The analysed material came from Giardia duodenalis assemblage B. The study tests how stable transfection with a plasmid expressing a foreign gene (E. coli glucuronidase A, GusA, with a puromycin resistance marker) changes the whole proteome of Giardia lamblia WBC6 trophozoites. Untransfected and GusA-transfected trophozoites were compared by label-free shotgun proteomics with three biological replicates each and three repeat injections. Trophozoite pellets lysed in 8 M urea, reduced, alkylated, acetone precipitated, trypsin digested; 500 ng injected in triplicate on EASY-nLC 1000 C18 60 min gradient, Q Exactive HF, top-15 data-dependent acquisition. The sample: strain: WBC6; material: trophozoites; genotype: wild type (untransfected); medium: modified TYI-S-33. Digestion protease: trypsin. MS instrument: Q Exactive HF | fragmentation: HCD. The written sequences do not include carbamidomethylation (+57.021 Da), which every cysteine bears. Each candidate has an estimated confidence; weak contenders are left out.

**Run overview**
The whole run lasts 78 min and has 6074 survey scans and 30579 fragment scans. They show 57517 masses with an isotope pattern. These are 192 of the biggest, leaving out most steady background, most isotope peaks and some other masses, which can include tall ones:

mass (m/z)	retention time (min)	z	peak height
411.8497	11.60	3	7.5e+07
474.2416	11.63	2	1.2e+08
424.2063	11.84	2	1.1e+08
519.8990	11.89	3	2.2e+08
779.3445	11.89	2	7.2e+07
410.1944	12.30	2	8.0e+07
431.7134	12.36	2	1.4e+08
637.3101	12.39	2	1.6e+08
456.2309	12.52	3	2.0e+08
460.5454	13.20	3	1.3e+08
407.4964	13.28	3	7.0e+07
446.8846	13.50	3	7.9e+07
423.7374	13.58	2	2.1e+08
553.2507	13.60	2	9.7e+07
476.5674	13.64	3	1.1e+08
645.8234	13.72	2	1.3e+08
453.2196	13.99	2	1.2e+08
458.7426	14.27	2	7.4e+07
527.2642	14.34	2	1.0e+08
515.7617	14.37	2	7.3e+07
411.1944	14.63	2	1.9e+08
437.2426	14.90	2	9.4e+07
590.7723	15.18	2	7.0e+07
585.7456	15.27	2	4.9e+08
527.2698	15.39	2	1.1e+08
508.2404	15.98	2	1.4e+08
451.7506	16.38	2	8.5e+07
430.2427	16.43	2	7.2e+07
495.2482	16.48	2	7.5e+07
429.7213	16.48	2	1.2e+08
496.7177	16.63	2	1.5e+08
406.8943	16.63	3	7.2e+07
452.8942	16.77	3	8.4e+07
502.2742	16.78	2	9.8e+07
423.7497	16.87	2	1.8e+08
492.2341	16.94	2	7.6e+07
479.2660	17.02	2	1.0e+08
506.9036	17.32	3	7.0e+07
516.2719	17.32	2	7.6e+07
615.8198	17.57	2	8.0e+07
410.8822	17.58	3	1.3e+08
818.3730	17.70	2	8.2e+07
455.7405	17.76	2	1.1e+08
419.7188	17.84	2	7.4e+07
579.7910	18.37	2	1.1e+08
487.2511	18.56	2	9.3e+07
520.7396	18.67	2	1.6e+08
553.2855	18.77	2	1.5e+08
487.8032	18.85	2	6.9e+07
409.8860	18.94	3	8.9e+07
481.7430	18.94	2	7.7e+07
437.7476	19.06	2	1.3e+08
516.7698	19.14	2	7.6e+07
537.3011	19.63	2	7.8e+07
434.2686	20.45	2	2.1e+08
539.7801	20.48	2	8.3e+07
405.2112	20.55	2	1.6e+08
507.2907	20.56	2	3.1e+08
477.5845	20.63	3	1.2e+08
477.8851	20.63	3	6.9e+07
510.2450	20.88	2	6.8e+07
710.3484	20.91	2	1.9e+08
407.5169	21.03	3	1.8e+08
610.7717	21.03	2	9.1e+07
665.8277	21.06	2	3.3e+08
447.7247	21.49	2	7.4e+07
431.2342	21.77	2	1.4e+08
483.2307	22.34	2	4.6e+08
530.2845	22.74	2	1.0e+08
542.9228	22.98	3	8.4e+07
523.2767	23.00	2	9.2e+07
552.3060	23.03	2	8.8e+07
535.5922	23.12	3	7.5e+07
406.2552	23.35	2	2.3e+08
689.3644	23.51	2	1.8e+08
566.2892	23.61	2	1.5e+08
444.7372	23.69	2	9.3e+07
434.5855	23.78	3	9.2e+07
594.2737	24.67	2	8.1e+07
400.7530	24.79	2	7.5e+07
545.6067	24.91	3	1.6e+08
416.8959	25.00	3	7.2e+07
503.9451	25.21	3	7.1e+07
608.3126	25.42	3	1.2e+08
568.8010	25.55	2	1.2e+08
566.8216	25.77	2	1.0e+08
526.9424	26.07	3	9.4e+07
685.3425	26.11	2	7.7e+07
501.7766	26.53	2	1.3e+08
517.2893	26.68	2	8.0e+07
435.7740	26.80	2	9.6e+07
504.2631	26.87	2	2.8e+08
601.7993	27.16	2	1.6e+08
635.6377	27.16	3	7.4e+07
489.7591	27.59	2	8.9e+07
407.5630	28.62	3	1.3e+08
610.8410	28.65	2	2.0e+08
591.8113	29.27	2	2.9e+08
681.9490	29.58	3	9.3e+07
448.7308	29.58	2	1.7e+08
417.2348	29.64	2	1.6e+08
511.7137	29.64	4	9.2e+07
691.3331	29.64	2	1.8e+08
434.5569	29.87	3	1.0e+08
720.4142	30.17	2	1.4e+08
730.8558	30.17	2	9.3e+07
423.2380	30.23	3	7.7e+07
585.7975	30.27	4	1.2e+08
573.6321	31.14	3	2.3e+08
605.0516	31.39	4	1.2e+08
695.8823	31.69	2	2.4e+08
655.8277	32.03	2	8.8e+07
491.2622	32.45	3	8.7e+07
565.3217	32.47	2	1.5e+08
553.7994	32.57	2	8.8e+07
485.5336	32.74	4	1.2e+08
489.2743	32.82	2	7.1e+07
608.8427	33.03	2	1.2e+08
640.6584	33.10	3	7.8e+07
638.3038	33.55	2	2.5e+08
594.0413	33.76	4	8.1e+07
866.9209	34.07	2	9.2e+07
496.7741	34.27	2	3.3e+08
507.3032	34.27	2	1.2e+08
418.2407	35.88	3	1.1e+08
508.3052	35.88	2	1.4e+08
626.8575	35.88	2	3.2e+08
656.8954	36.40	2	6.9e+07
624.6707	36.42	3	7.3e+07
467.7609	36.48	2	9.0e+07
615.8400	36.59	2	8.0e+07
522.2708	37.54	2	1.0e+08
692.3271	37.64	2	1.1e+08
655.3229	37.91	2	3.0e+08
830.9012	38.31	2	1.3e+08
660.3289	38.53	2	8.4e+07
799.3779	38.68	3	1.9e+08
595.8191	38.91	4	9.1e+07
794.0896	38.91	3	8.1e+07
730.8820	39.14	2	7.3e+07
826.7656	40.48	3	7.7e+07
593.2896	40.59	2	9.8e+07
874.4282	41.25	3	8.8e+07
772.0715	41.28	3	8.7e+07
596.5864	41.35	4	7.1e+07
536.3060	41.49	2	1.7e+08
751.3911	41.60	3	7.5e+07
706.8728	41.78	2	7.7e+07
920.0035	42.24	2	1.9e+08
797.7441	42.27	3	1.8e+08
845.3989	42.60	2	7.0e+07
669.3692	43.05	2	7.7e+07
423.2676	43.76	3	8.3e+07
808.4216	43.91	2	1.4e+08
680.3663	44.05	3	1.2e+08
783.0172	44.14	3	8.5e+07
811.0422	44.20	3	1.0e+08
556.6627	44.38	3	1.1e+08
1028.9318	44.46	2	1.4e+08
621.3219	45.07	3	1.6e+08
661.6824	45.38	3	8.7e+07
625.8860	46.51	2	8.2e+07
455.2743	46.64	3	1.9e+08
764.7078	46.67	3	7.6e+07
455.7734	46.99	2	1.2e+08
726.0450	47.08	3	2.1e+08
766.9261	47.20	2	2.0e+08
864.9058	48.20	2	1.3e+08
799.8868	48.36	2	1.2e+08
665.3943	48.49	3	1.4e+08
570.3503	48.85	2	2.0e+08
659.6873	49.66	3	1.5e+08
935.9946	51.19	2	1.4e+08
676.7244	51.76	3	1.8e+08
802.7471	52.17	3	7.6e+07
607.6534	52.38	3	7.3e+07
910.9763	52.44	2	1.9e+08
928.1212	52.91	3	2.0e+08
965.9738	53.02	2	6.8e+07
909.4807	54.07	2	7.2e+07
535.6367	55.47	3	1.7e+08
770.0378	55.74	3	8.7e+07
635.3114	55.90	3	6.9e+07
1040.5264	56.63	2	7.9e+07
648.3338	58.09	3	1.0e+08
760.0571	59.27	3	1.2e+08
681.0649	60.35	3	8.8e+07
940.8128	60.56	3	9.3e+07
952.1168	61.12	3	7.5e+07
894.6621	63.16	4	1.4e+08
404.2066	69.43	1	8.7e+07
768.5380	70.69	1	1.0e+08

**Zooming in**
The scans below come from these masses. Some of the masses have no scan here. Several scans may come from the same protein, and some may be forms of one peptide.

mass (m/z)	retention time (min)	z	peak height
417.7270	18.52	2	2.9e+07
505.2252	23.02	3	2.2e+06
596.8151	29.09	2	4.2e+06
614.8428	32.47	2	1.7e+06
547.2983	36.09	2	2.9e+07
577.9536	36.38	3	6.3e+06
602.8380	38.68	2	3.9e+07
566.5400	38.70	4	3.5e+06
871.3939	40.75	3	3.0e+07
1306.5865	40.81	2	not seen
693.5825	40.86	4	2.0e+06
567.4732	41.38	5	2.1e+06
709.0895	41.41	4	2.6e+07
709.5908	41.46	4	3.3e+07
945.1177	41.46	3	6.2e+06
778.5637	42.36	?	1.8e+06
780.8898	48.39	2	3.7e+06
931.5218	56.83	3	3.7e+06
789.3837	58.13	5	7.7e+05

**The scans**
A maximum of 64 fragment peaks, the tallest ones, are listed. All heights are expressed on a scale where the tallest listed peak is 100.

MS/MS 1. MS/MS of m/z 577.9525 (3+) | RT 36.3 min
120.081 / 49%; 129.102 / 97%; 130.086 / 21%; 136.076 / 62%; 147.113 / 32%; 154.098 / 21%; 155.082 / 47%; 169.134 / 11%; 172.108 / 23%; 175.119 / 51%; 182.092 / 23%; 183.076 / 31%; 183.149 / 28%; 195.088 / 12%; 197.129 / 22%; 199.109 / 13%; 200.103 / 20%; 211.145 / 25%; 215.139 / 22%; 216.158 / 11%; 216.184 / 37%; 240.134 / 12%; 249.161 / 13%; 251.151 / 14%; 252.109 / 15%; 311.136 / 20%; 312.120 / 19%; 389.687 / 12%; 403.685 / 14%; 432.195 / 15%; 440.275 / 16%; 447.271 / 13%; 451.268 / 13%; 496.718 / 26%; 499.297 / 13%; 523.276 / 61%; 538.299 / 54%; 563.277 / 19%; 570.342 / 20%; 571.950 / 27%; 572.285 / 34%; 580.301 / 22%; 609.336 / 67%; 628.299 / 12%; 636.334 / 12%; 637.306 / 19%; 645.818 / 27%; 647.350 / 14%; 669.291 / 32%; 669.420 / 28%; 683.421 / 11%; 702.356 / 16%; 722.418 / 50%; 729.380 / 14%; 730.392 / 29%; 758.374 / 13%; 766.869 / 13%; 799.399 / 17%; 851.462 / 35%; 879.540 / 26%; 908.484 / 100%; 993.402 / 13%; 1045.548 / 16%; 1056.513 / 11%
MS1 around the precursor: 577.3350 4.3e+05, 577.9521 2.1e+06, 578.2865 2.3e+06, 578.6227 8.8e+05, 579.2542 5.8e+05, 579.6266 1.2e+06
Peak labels: {"y1+ +R": 175.12, "y3+ +YL": 451.27, "y4+ +S": 538.30, "y5+ +A": 609.34, "y6+ +L": 722.42, "y7+ +E": 851.46, "y8+ +G": 908.48, "y9+ +H": 1045.55, "y9++": 523.28, "y10++ +N": 580.30, "y11++ +M": 645.82, "y12++ +I": 702.36, "b2+ +QA": 200.10, "y11-NH3++": 637.31, "y13-NH3++": 758.37, "b2-H2O+": 182.09, "b2-NH3+": 183.08, "b3-H2O+": 311.14, "b3-NH3+": 312.12, "b7-H2O++": 403.69, "b8-H2O++": 432.20, "b9-NH3+": 993.40, "b9-H2O++": 496.72, "a2+": 172.11, "p-H2O+++": 571.95, "int. HG": 195.09, "int. NH": 252.11, "Y immonium": 136.08, "p-H2O+++ iso1": 572.29}
Best hit: QAEIMNHGELASYLR (confident, 99%)

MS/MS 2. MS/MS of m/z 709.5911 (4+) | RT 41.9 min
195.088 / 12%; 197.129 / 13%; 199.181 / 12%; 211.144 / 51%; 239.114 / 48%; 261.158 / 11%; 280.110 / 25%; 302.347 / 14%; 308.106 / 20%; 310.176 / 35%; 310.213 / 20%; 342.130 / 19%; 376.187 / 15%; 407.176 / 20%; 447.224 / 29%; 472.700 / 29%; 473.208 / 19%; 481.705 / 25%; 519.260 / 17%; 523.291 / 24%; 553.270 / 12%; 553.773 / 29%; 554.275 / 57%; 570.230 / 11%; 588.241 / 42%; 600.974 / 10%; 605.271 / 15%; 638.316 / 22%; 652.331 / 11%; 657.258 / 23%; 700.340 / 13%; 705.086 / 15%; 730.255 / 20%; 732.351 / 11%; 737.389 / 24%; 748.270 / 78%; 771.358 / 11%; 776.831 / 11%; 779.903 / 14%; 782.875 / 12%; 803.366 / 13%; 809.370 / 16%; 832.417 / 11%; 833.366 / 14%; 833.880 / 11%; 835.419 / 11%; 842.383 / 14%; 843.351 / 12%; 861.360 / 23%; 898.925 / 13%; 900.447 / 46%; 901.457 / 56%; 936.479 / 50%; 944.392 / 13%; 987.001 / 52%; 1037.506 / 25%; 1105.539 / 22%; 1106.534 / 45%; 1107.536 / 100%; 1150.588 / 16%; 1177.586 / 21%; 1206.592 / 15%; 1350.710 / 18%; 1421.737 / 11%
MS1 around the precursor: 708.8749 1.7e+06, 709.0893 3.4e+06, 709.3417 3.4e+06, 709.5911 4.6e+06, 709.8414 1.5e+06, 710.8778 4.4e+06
Peak labels: {"y2+ +YK": 310.18, "y4+ +NV": 523.29, "y5+ +D": 638.32, "y6+ +V": 737.39, "y7+ +Y": 900.45, "y8+ +H": 1037.51, "y8++": 519.26, "y9+ +L": 1150.59, "y11+ +SI": 1350.71, "y12+ +A": 1421.74, "y13++ +H": 779.90, "y16+++ +GGQ": 600.97, "y17++ +A": 936.48, "y18++ +T": 987.00, "b2+ +HT": 239.11, "b4+ +SF": 473.21, "b5+ +D": 588.24, "b6+ +C": 748.27, "b7+ +I": 861.36, "b8++ +T": 481.71, "b16++": 842.38, "b17++ +L": 898.93, "y14-NH3++": 835.42, "b5-H2O+": 570.23, "b6-H2O+": 730.26, "b7-H2O+": 843.35, "b8-H2O+": 944.39, "b8-H2O++": 472.70, "b15-H2O++": 776.83, "b16-H2O++": 833.37, "b16-NH3++": 833.88, "y7+ iso1": 901.46}
Best hit: HTSFDCITAGGQHASILHYVDNVYK selected as M+2 (confident, 99%)
Protein: Xaa-Pro dipeptidase (QR46_0321, A0A132NZV2)

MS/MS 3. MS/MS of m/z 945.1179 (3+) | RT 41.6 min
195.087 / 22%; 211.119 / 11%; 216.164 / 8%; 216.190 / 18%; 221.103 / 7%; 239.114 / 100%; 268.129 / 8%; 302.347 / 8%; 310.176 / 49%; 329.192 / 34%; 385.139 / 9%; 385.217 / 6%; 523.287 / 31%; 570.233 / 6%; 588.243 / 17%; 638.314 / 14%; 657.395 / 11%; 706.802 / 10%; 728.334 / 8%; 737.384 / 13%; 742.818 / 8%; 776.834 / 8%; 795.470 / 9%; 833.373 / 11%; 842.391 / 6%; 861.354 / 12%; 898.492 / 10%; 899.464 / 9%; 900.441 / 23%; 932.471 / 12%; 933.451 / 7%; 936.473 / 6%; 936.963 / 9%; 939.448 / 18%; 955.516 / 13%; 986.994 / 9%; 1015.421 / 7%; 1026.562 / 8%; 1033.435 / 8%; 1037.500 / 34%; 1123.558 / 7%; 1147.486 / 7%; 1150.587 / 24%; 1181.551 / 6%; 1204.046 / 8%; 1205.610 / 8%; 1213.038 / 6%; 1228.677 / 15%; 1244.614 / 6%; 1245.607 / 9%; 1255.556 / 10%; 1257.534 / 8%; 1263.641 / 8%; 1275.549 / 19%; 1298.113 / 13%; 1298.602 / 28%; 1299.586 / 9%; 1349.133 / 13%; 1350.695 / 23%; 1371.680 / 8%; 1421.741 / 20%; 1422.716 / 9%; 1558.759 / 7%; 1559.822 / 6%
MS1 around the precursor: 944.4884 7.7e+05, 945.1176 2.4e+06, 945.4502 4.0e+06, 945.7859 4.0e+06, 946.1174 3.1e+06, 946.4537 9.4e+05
Peak labels: {"y2+ +YK": 310.18, "y4+ +NV": 523.29, "y5+ +D": 638.31, "y6+ +V": 737.38, "y7+ +Y": 900.44, "y8+ +H": 1037.50, "y9+ +L": 1150.59, "y11+ +SI": 1350.70, "y12+ +A": 1421.74, "y17++": 936.47, "y18++ +T": 986.99, "y20++ +CI": 1123.56, "y23++ +SFD": 1298.11, "b2+ +HT": 239.11, "b5+ +SFD": 588.24, "b7+ +CI": 861.35, "b9+ +TA": 1033.44, "b11+ +GG": 1147.49, "b12+ +Q": 1275.55, "b13++ +H": 706.80, "b16++ +ASI": 842.39, "b22++": 1213.04, "y22-H2O++": 1245.61, "b2-H2O+": 221.10, "b5-H2O+": 570.23, "b9-H2O+": 1015.42, "b12-H2O+": 1257.53, "b15-H2O++": 776.83, "b16-H2O++": 833.37, "b22-H2O++": 1204.05, "a2+": 211.12, "p-NH3+++": 939.45}
Best hit: HTSFDCITAGGQHASILHYVDNVYK (confident, 99%)
Protein: Xaa-Pro dipeptidase (QR46_0321, A0A132NZV2)

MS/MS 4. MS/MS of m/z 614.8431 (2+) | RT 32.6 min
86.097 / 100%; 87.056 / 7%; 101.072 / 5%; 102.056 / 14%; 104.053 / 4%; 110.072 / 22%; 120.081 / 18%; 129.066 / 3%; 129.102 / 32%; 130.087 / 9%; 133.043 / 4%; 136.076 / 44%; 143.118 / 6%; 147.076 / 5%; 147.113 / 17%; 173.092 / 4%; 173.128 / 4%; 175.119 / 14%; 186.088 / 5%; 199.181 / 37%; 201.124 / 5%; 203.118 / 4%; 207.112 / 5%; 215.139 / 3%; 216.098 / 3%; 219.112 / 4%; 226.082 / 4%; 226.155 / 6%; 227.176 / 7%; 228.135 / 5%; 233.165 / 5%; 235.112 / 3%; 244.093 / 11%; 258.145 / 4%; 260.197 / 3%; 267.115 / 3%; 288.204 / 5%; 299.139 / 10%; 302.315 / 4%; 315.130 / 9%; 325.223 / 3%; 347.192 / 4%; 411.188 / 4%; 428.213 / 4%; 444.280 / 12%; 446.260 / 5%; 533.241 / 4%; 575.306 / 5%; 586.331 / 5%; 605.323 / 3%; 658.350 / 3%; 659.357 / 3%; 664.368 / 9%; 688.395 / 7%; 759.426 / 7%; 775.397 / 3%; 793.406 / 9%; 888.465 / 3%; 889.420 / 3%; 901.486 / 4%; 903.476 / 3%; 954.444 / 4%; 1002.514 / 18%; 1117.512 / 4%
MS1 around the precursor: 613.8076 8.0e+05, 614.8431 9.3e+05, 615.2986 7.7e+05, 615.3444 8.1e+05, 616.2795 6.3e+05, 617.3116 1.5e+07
Peak labels: {"y1+ +K": 147.11, "y3+ +AE": 347.19, "y4+ +V": 446.26, "y5+ +E": 575.31, "y6+ +I": 688.40, "y7+ +A": 759.43, "y8+ +E": 888.47, "y9+ +N": 1002.51, "b2+ +LI": 227.18, "y1-H2O+": 129.10, "y1-NH3+": 130.09, "y2-H2O+": 258.15, "a2+": 199.18, "int. NEA": 315.13, "int. INEA": 428.21, "L/I immonium": 86.10, "N immonium": 87.06, "E immonium": 102.06}
Best hit: LINEAIEVAEK (confident, 99%)

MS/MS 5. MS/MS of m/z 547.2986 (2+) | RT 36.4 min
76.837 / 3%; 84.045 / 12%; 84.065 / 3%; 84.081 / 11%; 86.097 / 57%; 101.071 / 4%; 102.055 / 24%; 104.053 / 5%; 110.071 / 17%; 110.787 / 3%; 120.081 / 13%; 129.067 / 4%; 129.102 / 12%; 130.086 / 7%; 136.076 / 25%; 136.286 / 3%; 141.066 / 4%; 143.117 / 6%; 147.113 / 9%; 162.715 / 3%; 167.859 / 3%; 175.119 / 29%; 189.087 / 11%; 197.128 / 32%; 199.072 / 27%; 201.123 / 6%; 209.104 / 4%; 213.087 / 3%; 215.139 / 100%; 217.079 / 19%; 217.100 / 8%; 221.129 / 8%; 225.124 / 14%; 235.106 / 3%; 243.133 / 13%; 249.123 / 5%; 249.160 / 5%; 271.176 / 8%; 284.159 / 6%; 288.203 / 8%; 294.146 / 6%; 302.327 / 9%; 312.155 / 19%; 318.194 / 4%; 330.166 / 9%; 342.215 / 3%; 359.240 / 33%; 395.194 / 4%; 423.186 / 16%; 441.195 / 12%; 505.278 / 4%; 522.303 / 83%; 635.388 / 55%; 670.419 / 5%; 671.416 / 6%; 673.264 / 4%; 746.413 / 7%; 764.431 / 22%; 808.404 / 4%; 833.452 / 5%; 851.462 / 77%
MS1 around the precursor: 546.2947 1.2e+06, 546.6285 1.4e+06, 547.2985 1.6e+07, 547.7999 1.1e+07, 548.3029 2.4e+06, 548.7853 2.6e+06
Peak labels: {"y1+ +R": 175.12, "y2+ +L": 288.20, "y3+ +A": 359.24, "y4+ +Y": 522.30, "y5+ +I": 635.39, "y5++": 318.19, "y6+ +E": 764.43, "y7+ +S": 851.46, "b2+ +EL": 243.13, "b3+ +S": 330.17, "y2-NH3+": 271.18, "y3-NH3+": 342.22, "y4-NH3+": 505.28, "y6-H2O+": 746.41, "y7-H2O+": 833.45, "b2-H2O+": 225.12, "b3-H2O+": 312.16, "b4-H2O+": 441.20, "a1+": 102.06, "a2+": 215.14, "int. LS": 201.12, "int. YA": 235.11, "E-H2O immonium": 84.05, "L/I immonium": 86.10, "Y immonium": 136.08}
Best hit: ELSEIYALR (confident, 99%)
Protein: Xaa-Pro dipeptidase (QR46_0321, A0A132NZV2)

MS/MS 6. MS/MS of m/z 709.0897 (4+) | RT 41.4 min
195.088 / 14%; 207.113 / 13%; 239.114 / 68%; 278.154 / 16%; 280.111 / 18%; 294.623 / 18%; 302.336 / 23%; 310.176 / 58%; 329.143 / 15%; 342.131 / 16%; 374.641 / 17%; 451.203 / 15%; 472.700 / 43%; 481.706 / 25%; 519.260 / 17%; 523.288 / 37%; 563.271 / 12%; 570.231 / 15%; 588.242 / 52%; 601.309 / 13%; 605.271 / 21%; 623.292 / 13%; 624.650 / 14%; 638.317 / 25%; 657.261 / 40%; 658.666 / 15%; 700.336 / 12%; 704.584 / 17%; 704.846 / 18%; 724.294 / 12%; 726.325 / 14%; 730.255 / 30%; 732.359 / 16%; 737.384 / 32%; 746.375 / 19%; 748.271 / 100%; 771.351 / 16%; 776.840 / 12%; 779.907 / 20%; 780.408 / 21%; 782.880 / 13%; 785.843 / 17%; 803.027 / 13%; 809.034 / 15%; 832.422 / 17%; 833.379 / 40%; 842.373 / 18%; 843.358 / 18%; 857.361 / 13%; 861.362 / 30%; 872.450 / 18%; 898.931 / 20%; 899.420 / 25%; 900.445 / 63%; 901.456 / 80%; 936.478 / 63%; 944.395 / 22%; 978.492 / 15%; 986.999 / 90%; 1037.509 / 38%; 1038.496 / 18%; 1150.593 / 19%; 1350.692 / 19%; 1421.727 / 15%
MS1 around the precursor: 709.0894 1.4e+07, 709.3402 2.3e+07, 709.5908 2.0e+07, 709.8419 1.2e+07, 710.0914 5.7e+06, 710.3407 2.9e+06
The same neutral mass as scan 3, in a different charge state and at about the same time. Shared peaks include that scan's y6+, y7+, y8+, y9+, y11+, y12+, y17++ and y18++.
Peak labels: {"y2+ +YK": 310.18, "y4+ +NV": 523.29, "y5+ +D": 638.32, "y6+ +V": 737.38, "y7+ +Y": 900.45, "y8+ +H": 1037.51, "y8++": 519.26, "y9+ +L": 1150.59, "y11+ +SI": 1350.69, "y12+ +A": 1421.73, "y13++ +H": 779.91, "y15++ +GQ": 872.45, "y17++ +AG": 936.48, "y17+++": 624.65, "y18++ +T": 987.00, "y24+++": 899.42, "b2+ +HT": 239.11, "b5+ +SFD": 588.24, "b5++": 294.62, "b6+ +C": 748.27, "b6++": 374.64, "b7+ +I": 861.36, "b8++ +T": 481.71, "b15++": 785.84, "b16++ +I": 842.37, "b17++ +L": 898.93, "b22+++": 809.03, "y18-NH3++": 978.49, "b5-H2O+": 570.23, "b6-H2O+": 730.26, "b7-H2O+": 843.36, "b8-H2O+": 944.40, "b8-H2O++": 472.70, "b15-H2O++": 776.84, "b16-H2O++": 833.38, "p-H2O++++": 704.58, "p-NH3++++": 704.85, "int. VDN": 329.14, "y13++ iso1": 780.41}
Best hit: HTSFDCITAGGQHASILHYVDNVYK (confident, 99%)
Protein: Xaa-Pro dipeptidase (QR46_0321, A0A132NZV2)

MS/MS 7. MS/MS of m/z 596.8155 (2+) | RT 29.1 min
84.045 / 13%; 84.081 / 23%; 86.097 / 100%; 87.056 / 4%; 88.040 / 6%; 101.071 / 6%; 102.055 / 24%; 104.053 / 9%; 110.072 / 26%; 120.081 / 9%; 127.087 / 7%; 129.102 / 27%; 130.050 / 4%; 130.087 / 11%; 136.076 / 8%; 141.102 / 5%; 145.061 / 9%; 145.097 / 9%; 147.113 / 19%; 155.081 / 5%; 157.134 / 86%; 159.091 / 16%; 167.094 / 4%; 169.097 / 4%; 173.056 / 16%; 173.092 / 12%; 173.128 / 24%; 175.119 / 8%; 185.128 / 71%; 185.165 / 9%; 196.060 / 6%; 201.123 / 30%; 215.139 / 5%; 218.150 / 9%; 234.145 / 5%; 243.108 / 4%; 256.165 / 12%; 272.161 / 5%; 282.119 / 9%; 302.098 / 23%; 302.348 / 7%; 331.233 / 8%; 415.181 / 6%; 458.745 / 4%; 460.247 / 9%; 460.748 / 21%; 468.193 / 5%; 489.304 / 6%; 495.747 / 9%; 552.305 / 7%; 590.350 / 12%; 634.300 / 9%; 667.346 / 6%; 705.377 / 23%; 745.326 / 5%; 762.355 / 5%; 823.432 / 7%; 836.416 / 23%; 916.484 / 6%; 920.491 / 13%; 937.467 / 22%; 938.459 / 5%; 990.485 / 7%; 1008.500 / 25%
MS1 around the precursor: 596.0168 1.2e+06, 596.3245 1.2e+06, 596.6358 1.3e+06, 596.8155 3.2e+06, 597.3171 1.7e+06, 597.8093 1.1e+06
Peak labels: {"y1+ +K": 147.11, "y2+ +A": 218.15, "y3+ +L": 331.23, "y5+ +SA": 489.30, "y6+ +T": 590.35, "y7+ +D": 705.38, "y8+ +M": 836.42, "y9+ +T": 937.47, "y10+ +A": 1008.50, "b2+ +AL": 185.13, "b3+ +A": 256.17, "y1-H2O+": 129.10, "y1-NH3+": 130.09, "y2-NH3+": 201.12, "y10-H2O+": 990.49, "y10-H2O++": 495.75, "a2+": 157.13, "int. AT-CO": 145.10, "int. AT-H2O": 155.08, "int. AT": 173.09, "int. SAL": 272.16, "K-NH3 immonium": 84.08, "L/I immonium": 86.10, "D immonium": 88.04, "M immonium": 104.05}
Best hit: ALATMDTSALAK (confident, 99%)

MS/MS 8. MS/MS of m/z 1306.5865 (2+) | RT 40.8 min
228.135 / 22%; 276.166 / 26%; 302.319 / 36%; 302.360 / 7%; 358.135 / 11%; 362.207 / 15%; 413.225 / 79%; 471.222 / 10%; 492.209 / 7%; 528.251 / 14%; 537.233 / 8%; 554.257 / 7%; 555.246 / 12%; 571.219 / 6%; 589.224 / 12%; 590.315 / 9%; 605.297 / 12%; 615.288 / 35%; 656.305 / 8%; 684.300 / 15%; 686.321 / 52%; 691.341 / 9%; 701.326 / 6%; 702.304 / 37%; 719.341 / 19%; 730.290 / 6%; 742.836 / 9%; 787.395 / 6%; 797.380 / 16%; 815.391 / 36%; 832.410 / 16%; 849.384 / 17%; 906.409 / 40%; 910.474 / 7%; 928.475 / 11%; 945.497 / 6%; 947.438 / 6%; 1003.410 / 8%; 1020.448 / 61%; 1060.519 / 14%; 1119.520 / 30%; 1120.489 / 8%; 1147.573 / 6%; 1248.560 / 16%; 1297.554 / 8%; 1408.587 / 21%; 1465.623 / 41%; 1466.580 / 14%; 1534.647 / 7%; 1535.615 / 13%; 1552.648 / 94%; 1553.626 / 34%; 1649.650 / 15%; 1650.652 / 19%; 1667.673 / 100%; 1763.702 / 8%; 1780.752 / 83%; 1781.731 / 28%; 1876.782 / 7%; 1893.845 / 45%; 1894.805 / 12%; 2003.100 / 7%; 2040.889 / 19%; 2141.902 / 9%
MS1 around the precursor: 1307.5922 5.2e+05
Peak labels: {"y2+ +TR": 276.17, "y3+ +H": 413.23, "y4+ +D": 528.25, "y5+ +S": 615.29, "y6+ +A": 686.32, "y7+ +Y": 849.38, "y8+ +G": 906.41, "y9+ +N": 1020.45, "y10+ +V": 1119.52, "y11+ +E": 1248.56, "y12+ +C": 1408.59, "y13+ +G": 1465.62, "y14+ +S": 1552.65, "y15+ +D": 1667.67, "y16+ +L": 1780.75, "y17+ +L": 1893.85, "y17++": 947.44, "y18+ +F": 2040.89, "b2+ +LN": 228.14, "b5+ +AGD": 471.22, "b7+ +TF": 719.34, "b8+ +L": 832.41, "b9+ +L": 945.50, "b10+ +D": 1060.52, "b11+ +S": 1147.57, "y9-NH3+": 1003.41, "y14-H2O+": 1534.65, "y14-NH3+": 1535.62, "y15-H2O+": 1649.65, "y15-NH3+": 1650.65, "y16-NH3+": 1763.70, "y17-NH3+": 1876.78, "y20-NH3++": 1120.49, "b6-H2O+": 554.26, "b6-NH3+": 555.25, "b7-H2O+": 701.33, "b7-NH3+": 702.30, "b8-NH3+": 815.39, "b9-NH3+": 928.48, "a7+": 691.34, "int. NAGD": 358.14, "int. TFL": 362.21}
Best hit: LNAGDTFLLDSGCEVNGYASDHTR (confident, 99%)
Protein: Xaa-Pro dipeptidase (QR46_0321, A0A132NZV2)

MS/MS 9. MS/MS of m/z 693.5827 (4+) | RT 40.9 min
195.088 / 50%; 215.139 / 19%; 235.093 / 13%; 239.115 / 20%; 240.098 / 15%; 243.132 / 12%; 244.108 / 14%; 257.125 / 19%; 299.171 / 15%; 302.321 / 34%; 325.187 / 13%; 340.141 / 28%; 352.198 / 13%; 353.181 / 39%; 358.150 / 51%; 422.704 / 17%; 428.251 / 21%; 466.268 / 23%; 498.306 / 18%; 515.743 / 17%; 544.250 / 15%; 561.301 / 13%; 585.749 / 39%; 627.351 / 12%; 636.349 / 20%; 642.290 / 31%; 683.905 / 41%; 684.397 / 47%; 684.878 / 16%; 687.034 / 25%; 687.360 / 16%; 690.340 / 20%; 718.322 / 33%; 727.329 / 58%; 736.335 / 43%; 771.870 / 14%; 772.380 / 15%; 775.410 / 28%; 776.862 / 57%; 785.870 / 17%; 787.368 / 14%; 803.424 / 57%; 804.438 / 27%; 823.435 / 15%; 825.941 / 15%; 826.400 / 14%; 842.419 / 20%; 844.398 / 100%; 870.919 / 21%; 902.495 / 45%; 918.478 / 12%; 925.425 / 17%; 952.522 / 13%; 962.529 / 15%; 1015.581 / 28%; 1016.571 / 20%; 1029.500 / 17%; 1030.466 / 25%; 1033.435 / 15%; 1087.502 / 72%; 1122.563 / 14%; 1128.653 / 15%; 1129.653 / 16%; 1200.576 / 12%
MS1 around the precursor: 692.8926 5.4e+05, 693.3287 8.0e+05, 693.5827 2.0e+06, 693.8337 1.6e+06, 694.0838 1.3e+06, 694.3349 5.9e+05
Peak labels: {"y4+": 498.31, "y5+ +E": 627.35, "y6+ +C": 787.37, "y7+ +G": 844.40, "y7++": 422.70, "y8+ +W": 1030.47, "y8++": 515.74, "y9+ +G": 1087.50, "y9++": 544.25, "y10+ +I": 1200.58, "b2+ +HG": 195.09, "b3+ +Y": 358.15, "b9+": 1033.44, "b10++ +H": 585.75, "b11++ +I": 642.29, "b13++ +TS": 736.34, "b14++ +V": 785.87, "b15++ +I": 842.42, "b16++ +G": 870.92, "y7-H2O+": 826.40, "b3-H2O+": 340.14, "b13-H2O++": 727.33, "b14-H2O++": 776.86, "int. IT": 215.14, "int. HT": 239.12, "int. GW": 244.11, "int. HIT": 352.20}
Best hit: HGYPSFSQEHITSVIGWGCEHTIK selected as M+1 (confident, 99%)

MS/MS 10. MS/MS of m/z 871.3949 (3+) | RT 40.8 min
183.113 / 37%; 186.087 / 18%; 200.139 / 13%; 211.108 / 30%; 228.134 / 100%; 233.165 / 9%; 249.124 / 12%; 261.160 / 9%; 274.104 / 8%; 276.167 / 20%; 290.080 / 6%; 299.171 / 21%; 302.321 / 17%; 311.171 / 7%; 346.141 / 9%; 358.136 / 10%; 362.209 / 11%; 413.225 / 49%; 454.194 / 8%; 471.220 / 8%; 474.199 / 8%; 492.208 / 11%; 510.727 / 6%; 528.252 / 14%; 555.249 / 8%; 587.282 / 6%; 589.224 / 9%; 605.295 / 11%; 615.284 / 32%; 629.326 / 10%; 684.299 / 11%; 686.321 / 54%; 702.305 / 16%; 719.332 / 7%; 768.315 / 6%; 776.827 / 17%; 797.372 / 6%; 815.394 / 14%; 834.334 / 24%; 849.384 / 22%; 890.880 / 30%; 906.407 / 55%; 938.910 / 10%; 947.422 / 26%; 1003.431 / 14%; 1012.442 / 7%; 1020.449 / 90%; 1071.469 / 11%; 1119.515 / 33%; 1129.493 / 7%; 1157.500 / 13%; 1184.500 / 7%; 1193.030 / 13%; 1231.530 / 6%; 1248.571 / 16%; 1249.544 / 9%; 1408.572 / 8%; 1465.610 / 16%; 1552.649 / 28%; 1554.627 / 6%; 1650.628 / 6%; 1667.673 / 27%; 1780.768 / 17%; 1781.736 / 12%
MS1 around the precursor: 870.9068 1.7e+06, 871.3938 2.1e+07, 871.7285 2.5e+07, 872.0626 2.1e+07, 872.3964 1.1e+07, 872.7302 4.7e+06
Same neutral mass as scan 8, at another charge and at about the same time. Recurring here: that scan's y8+, y9+, y10+, y13+, y14+, y15+, y16+ and y17++.
Peak labels: {"y2+ +TR": 276.17, "y3+ +H": 413.23, "y4+ +D": 528.25, "y5+ +S": 615.28, "y6+ +A": 686.32, "y7+ +Y": 849.38, "y8+ +G": 906.41, "y9+ +N": 1020.45, "y9++": 510.73, "y10+ +V": 1119.52, "y13+ +GCE": 1465.61, "y14+ +S": 1552.65, "y14++": 776.83, "y15+ +D": 1667.67, "y15++": 834.33, "y16+ +L": 1780.77, "y16++": 890.88, "y17++ +L": 947.42, "y21++": 1157.50, "y22++ +A": 1193.03, "b2+ +LN": 228.13, "b3+ +A": 299.17, "b5+ +GD": 471.22, "b7+ +TF": 719.33, "y9-NH3+": 1003.43, "y11-NH3+": 1231.53, "y14-NH3++": 768.32, "y17-NH3++": 938.91, "y18-NH3++": 1012.44, "y22-NH3++": 1184.50, "b2-NH3+": 211.11, "b5-NH3+": 454.19, "b7-NH3+": 702.31, "b8-NH3+": 815.39, "a2+": 200.14, "int. NA": 186.09, "int. FL-CO": 233.17, "int. TF": 249.12, "int. FL": 261.16, "int. GDT": 274.10, "int. CE": 290.08, "int. NAGD": 358.14, "int. TFL": 362.21}
Best hit: LNAGDTFLLDSGCEVNGYASDHTR (confident, 99%)
Protein: Xaa-Pro dipeptidase (QR46_0321, A0A132NZV2)

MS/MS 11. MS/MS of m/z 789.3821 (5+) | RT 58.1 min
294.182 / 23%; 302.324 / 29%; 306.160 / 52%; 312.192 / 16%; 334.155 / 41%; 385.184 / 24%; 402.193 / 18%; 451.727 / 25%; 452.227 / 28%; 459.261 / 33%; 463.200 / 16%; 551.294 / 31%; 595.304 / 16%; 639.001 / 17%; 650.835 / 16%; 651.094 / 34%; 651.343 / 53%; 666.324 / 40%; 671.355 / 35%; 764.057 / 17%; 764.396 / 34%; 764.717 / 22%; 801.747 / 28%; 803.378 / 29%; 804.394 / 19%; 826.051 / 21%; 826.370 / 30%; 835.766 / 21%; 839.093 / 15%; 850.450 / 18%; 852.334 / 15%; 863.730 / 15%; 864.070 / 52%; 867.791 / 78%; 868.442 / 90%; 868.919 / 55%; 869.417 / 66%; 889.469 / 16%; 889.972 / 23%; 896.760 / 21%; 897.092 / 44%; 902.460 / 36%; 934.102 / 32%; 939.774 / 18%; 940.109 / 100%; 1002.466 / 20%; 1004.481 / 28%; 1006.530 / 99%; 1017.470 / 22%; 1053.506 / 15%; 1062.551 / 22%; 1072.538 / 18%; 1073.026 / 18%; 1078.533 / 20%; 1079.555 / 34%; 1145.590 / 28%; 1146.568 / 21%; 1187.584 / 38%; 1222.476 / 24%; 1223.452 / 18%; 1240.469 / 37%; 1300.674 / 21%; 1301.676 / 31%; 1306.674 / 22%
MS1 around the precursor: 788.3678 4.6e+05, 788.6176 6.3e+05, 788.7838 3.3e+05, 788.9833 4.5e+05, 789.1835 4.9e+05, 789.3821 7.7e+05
Peak labels: {"y4+": 452.23, "y5+ +V": 551.29, "y6+ +D": 666.32, "y7+ +H": 803.38, "y7++": 402.19, "y8+ +V": 902.46, "y8++": 451.73, "y9+ +D": 1017.47, "y11+ +GL": 1187.58, "y12+ +I": 1300.67, "y12++": 650.84, "y17++": 889.47, "y18+++ +H": 639.00, "y19++ +P": 1006.53, "y19+++": 671.36, "y21++ +FM": 1145.59, "y21+++": 764.06, "y22+++ +I": 801.75, "y24+++ +PT": 867.79, "b8+": 852.33, "b12+": 1240.47, "b12-H2O+": 1222.48, "b12-NH3+": 1223.45, "int. PTI-H2O": 294.18, "int. PTI": 312.19, "int. PTIF": 459.26, "y21+++ iso1": 764.40, "y17++ iso1": 889.97, "y12+ iso1": 1301.68}
Best hit: SEGSFTDQMEAGVPTIFMPHGLGHLIGLDVHDVGGYR selected as M+3 (probable, 90%)
Protein: Xaa-Pro dipeptidase (QR46_0321, A0A132NZV2)

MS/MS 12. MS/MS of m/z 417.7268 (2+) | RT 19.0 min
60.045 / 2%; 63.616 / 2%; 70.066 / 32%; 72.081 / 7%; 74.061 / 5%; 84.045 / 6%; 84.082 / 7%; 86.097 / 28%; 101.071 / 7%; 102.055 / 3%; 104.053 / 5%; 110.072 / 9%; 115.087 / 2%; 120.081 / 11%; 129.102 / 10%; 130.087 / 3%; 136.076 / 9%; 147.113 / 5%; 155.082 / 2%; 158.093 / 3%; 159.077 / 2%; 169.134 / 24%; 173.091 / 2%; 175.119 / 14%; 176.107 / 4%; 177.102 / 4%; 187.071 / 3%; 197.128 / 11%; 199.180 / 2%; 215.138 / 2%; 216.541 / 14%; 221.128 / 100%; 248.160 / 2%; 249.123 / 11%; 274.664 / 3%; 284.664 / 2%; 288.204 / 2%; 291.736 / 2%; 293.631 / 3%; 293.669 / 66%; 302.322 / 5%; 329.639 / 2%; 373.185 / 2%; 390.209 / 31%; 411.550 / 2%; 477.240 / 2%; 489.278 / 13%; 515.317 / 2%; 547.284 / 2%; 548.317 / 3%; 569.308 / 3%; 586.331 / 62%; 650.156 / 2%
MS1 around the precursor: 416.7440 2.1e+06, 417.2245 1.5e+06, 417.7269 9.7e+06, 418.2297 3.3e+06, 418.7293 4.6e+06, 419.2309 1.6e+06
Peak labels: {"y1+ +R": 175.12, "y3+ +SQ": 390.21, "y4+ +V": 489.28, "y5+ +P": 586.33, "y5++": 293.67, "b2+ +TF": 249.12, "y1-NH3+": 158.09, "y3-NH3+": 373.19, "y5-NH3+": 569.31, "y5-H2O++": 284.66, "a1+": 74.06, "a2+": 221.13, "int. PV-CO": 169.13, "int. PV": 197.13, "S immonium": 60.05, "P immonium": 70.07, "V immonium": 72.08, "Q-NH3 immonium": 84.05, "Q immonium": 101.07, "F immonium": 120.08}
Best hit: TFPVSQR (confident, 99%)
Protein: Xaa-Pro dipeptidase (QR46_0321, A0A132NZV2)

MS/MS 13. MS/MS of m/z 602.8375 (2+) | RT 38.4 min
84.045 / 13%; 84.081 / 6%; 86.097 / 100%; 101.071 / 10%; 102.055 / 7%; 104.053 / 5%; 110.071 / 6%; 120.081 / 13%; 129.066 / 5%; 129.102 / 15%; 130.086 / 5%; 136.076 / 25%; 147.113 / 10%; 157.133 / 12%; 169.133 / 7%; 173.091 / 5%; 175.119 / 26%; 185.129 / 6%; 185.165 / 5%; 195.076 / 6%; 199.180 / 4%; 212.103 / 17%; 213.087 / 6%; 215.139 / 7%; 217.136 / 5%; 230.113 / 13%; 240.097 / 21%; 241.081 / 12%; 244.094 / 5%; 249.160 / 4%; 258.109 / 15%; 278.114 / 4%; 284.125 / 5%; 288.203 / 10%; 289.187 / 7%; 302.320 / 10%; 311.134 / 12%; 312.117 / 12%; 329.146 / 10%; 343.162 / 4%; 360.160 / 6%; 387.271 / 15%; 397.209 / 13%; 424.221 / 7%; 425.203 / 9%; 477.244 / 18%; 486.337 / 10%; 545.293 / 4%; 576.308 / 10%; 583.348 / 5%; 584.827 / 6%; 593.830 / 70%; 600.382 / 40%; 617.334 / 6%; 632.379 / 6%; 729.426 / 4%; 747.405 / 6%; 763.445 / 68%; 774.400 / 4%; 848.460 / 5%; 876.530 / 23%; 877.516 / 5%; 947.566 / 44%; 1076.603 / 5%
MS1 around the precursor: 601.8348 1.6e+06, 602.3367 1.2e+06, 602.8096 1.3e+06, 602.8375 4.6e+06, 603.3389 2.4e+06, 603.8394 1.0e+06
Peak labels: {"y1+ +R": 175.12, "y2+ +L": 288.20, "y3+ +V": 387.27, "y4+ +V": 486.34, "y5+ +N": 600.38, "y6+ +Y": 763.45, "y7+ +L": 876.53, "y8+ +A": 947.57, "y9+ +E": 1076.60, "b2+ +QE": 258.11, "b3+ +A": 329.15, "y5-NH3+": 583.35, "b2-H2O+": 240.10, "b2-NH3+": 241.08, "b3-H2O+": 311.13, "b3-NH3+": 312.12, "b4-H2O+": 424.22, "b4-NH3+": 425.20, "a1+": 101.07, "a2+": 230.11, "p-H2O++": 593.83, "int. AL-CO": 157.13, "int. AL": 185.13, "int. YN": 278.11, "E-H2O immonium": 84.05, "L/I immonium": 86.10, "E immonium": 102.06, "Y immonium": 136.08}
Best hit: QEALYNVVLR (confident, 99%)
Protein: Xaa-Pro dipeptidase (QR46_0321, A0A132NZV2)

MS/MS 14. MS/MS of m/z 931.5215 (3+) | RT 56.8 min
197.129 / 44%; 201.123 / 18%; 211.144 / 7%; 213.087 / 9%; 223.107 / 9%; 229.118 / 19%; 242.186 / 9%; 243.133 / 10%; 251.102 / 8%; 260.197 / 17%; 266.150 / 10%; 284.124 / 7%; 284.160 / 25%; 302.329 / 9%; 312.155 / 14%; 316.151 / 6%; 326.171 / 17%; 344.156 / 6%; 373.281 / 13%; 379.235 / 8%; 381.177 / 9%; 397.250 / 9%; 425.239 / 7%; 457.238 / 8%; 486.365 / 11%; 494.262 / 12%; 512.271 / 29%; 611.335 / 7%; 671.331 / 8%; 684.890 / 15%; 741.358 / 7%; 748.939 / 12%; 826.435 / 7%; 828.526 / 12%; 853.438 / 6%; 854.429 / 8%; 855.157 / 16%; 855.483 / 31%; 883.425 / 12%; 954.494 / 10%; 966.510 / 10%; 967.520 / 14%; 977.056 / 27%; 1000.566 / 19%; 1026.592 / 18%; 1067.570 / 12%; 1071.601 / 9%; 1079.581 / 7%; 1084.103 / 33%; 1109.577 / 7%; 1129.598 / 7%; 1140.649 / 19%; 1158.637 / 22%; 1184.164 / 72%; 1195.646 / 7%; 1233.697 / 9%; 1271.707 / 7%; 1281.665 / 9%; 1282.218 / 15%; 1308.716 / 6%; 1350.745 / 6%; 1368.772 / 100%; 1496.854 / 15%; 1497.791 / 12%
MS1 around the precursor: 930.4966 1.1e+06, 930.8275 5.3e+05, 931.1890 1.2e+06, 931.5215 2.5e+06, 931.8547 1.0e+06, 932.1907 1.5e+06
Peak labels: {"y2+ +LK": 260.20, "y3+ +I": 373.28, "y4+ +I": 486.37, "y7+ +LND": 828.53, "y9+ +GD": 1000.57, "y10+ +A": 1071.60, "y11+ +S": 1158.64, "y12+ +L": 1271.71, "y13+ +P": 1368.77, "y13++": 684.89, "y14+ +K": 1496.85, "y14++": 748.94, "y19++": 977.06, "y20++ +V": 1026.59, "y21++ +D": 1084.10, "y22++ +L": 1140.65, "y23++ +S": 1184.16, "y24++ +V": 1233.70, "y25++ +P": 1282.22, "b2+ +ID": 229.12, "b3+ +P": 326.17, "b4+ +V": 425.24, "b5+ +S": 512.27, "y2-H2O+": 242.19, "b5-H2O+": 494.26, "a2+": 201.12, "int. PV": 197.13, "int. PL": 211.14, "int. DP": 213.09, "int. PVS-H2O": 266.15, "int. PVS": 284.16, "int. DPV": 312.16, "int. SLD": 316.15, "int. SNAA": 344.16}
Best hit: IDPVSLDVSNAALKPLSAGDLNDIILK selected as M+1 (confident, 99%)

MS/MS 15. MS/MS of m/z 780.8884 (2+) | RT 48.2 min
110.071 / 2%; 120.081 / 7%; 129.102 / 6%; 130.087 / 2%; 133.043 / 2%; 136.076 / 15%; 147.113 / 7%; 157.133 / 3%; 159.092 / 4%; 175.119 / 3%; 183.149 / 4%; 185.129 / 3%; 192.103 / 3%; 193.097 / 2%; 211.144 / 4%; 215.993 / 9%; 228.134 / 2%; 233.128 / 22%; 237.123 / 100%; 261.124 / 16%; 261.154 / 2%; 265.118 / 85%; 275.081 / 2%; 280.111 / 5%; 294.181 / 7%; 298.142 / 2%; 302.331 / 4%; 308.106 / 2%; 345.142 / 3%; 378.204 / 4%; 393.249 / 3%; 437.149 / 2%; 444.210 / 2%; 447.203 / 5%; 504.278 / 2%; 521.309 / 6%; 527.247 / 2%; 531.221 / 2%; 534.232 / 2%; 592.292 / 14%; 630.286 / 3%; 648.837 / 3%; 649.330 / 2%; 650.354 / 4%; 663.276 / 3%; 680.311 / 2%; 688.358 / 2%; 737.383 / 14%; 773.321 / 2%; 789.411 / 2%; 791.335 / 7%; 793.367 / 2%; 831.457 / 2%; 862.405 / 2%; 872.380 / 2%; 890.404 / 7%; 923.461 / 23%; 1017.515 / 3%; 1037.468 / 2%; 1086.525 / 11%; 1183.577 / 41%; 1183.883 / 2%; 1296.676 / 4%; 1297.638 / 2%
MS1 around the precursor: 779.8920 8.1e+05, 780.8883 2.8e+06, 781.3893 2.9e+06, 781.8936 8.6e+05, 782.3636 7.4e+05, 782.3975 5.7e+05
Peak labels: {"y1+ +K": 147.11, "y2+ +F": 294.18, "y3+ +V": 393.25, "y4+ +Q": 521.31, "y5+ +E": 650.35, "y6+ +S": 737.38, "y7+ +W": 923.46, "y8+ +Y": 1086.53, "y9+ +P": 1183.58, "y9++": 592.29, "y10++ +L": 648.84, "b2+ +TY": 265.12, "b3+ +L": 378.20, "y1-H2O+": 129.10, "y1-NH3+": 130.09, "y4-NH3+": 504.28, "a2+": 237.12, "int. LP-CO": 183.15, "int. LP": 211.14, "int. QV": 228.13, "int. PY-CO": 233.13, "int. PY": 261.12, "int. SEQ": 345.14, "int. SEQV": 444.21, "int. PYW": 447.20, "int. WSEQ": 531.22, "int. PYWS": 534.23, "int. PYWSE": 663.28, "int. PYWSEQ": 791.34, "F immonium": 120.08, "Y immonium": 136.08, "W immonium": 159.09}
Best hit: TYLPYWSEQVFK (confident, 99%)

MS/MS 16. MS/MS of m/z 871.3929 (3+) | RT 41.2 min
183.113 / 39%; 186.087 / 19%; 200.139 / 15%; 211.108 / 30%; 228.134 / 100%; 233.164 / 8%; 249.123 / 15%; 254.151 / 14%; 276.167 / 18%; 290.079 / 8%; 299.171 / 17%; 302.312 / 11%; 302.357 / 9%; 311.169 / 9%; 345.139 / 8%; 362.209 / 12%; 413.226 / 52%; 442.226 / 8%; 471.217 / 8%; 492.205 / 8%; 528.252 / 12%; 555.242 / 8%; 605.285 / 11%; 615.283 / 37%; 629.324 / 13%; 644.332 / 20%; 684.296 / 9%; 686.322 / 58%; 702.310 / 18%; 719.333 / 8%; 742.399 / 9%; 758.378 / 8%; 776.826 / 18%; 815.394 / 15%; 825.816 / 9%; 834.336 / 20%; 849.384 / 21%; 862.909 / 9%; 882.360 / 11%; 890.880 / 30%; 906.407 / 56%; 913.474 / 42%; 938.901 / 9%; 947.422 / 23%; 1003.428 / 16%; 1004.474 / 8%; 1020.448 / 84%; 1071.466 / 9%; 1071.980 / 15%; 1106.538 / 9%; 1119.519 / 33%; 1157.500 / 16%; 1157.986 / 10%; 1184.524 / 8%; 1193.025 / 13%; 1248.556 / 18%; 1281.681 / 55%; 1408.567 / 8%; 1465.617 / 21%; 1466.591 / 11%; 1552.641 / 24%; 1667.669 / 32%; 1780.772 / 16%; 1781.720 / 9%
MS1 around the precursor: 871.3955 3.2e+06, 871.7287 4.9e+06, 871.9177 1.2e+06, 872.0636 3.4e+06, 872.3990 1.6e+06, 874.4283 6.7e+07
The same neutral mass as scan 8, at another charge and at about the same time. Shared peaks include scan 8's y9+, y10+, y11+, y13+, y14+, y15+, y16+ and y17++.
Peak labels: {"y2+ +TR": 276.17, "y3+ +H": 413.23, "y4+ +D": 528.25, "y5+ +S": 615.28, "y6+ +A": 686.32, "y7+ +Y": 849.38, "y8+ +G": 906.41, "y9+ +N": 1020.45, "y10+ +V": 1119.52, "y11+ +E": 1248.56, "y13+ +GC": 1465.62, "y14+ +S": 1552.64, "y14++": 776.83, "y15+ +D": 1667.67, "y15++": 834.34, "y16+ +L": 1780.77, "y16++": 890.88, "y17++ +L": 947.42, "y21++": 1157.50, "y22++ +A": 1193.03, "b2+ +LN": 228.13, "b3+ +A": 299.17, "b5+ +GD": 471.22, "b7+ +TF": 719.33, "y9-NH3+": 1003.43, "y15-NH3++": 825.82, "y16-NH3++": 882.36, "y17-NH3++": 938.90, "b2-NH3+": 211.11, "b6-NH3+": 555.24, "b7-NH3+": 702.31, "b8-NH3+": 815.39, "a2+": 200.14, "int. NA": 186.09, "int. TF": 249.12, "int. CE": 290.08, "int. AGDT": 345.14, "int. TFL": 362.21}
Best hit: LNAGDTFLLDSGCEVNGYASDHTR (confident, 99%)
Protein: Xaa-Pro dipeptidase (QR46_0321, A0A132NZV2)

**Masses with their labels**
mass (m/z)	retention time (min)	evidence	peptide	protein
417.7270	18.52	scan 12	TFPVSQR	Xaa-Pro dipeptidase (A0A132NZV2)
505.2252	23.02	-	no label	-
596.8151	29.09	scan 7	ALATMDTSALAK	-
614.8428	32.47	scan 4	LINEAIEVAEK	-
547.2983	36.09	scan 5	ELSEIYALR	Xaa-Pro dipeptidase (A0A132NZV2)
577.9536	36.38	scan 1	QAEIMNHGELASYLR	-
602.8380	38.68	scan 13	QEALYNVVLR	Xaa-Pro dipeptidase (A0A132NZV2)
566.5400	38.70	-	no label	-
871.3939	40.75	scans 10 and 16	LNAGDTFLLDSGCEVNGYASDHTR	Xaa-Pro dipeptidase (A0A132NZV2)
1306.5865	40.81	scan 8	LNAGDTFLLDSGCEVNGYASDHTR	Xaa-Pro dipeptidase (A0A132NZV2)
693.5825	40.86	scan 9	HGYPSFSQEHITSVIGWGCEHTIK selected as M+1	-
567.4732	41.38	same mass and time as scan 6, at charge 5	HTSFDCITAGGQHASILHYVDNVYK	Xaa-Pro dipeptidase (A0A132NZV2)
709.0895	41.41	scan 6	HTSFDCITAGGQHASILHYVDNVYK	Xaa-Pro dipeptidase (A0A132NZV2)
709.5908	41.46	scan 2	HTSFDCITAGGQHASILHYVDNVYK selected as M+2	Xaa-Pro dipeptidase (A0A132NZV2)
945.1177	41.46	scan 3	HTSFDCITAGGQHASILHYVDNVYK	Xaa-Pro dipeptidase (A0A132NZV2)
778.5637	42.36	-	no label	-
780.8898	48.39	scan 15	TYLPYWSEQVFK	-
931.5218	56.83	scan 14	IDPVSLDVSNAALKPLSAGDLNDIILK selected as M+1	-
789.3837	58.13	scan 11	SEGSFTDQMEAGVPTIFMPHGLGHLIGLDVHDVGGYR selected as M+3	Xaa-Pro dipeptidase (A0A132NZV2)

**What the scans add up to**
- Scans 2, 3, 5, 6, 8, 10, 11, 12, 13 and 16: 6 peptides of Xaa-Pro dipeptidase (QR46_0321, A0A132NZV2). These scans cover residues 199-254, 259-268, 306-342 and 431-439 of its 444 residues.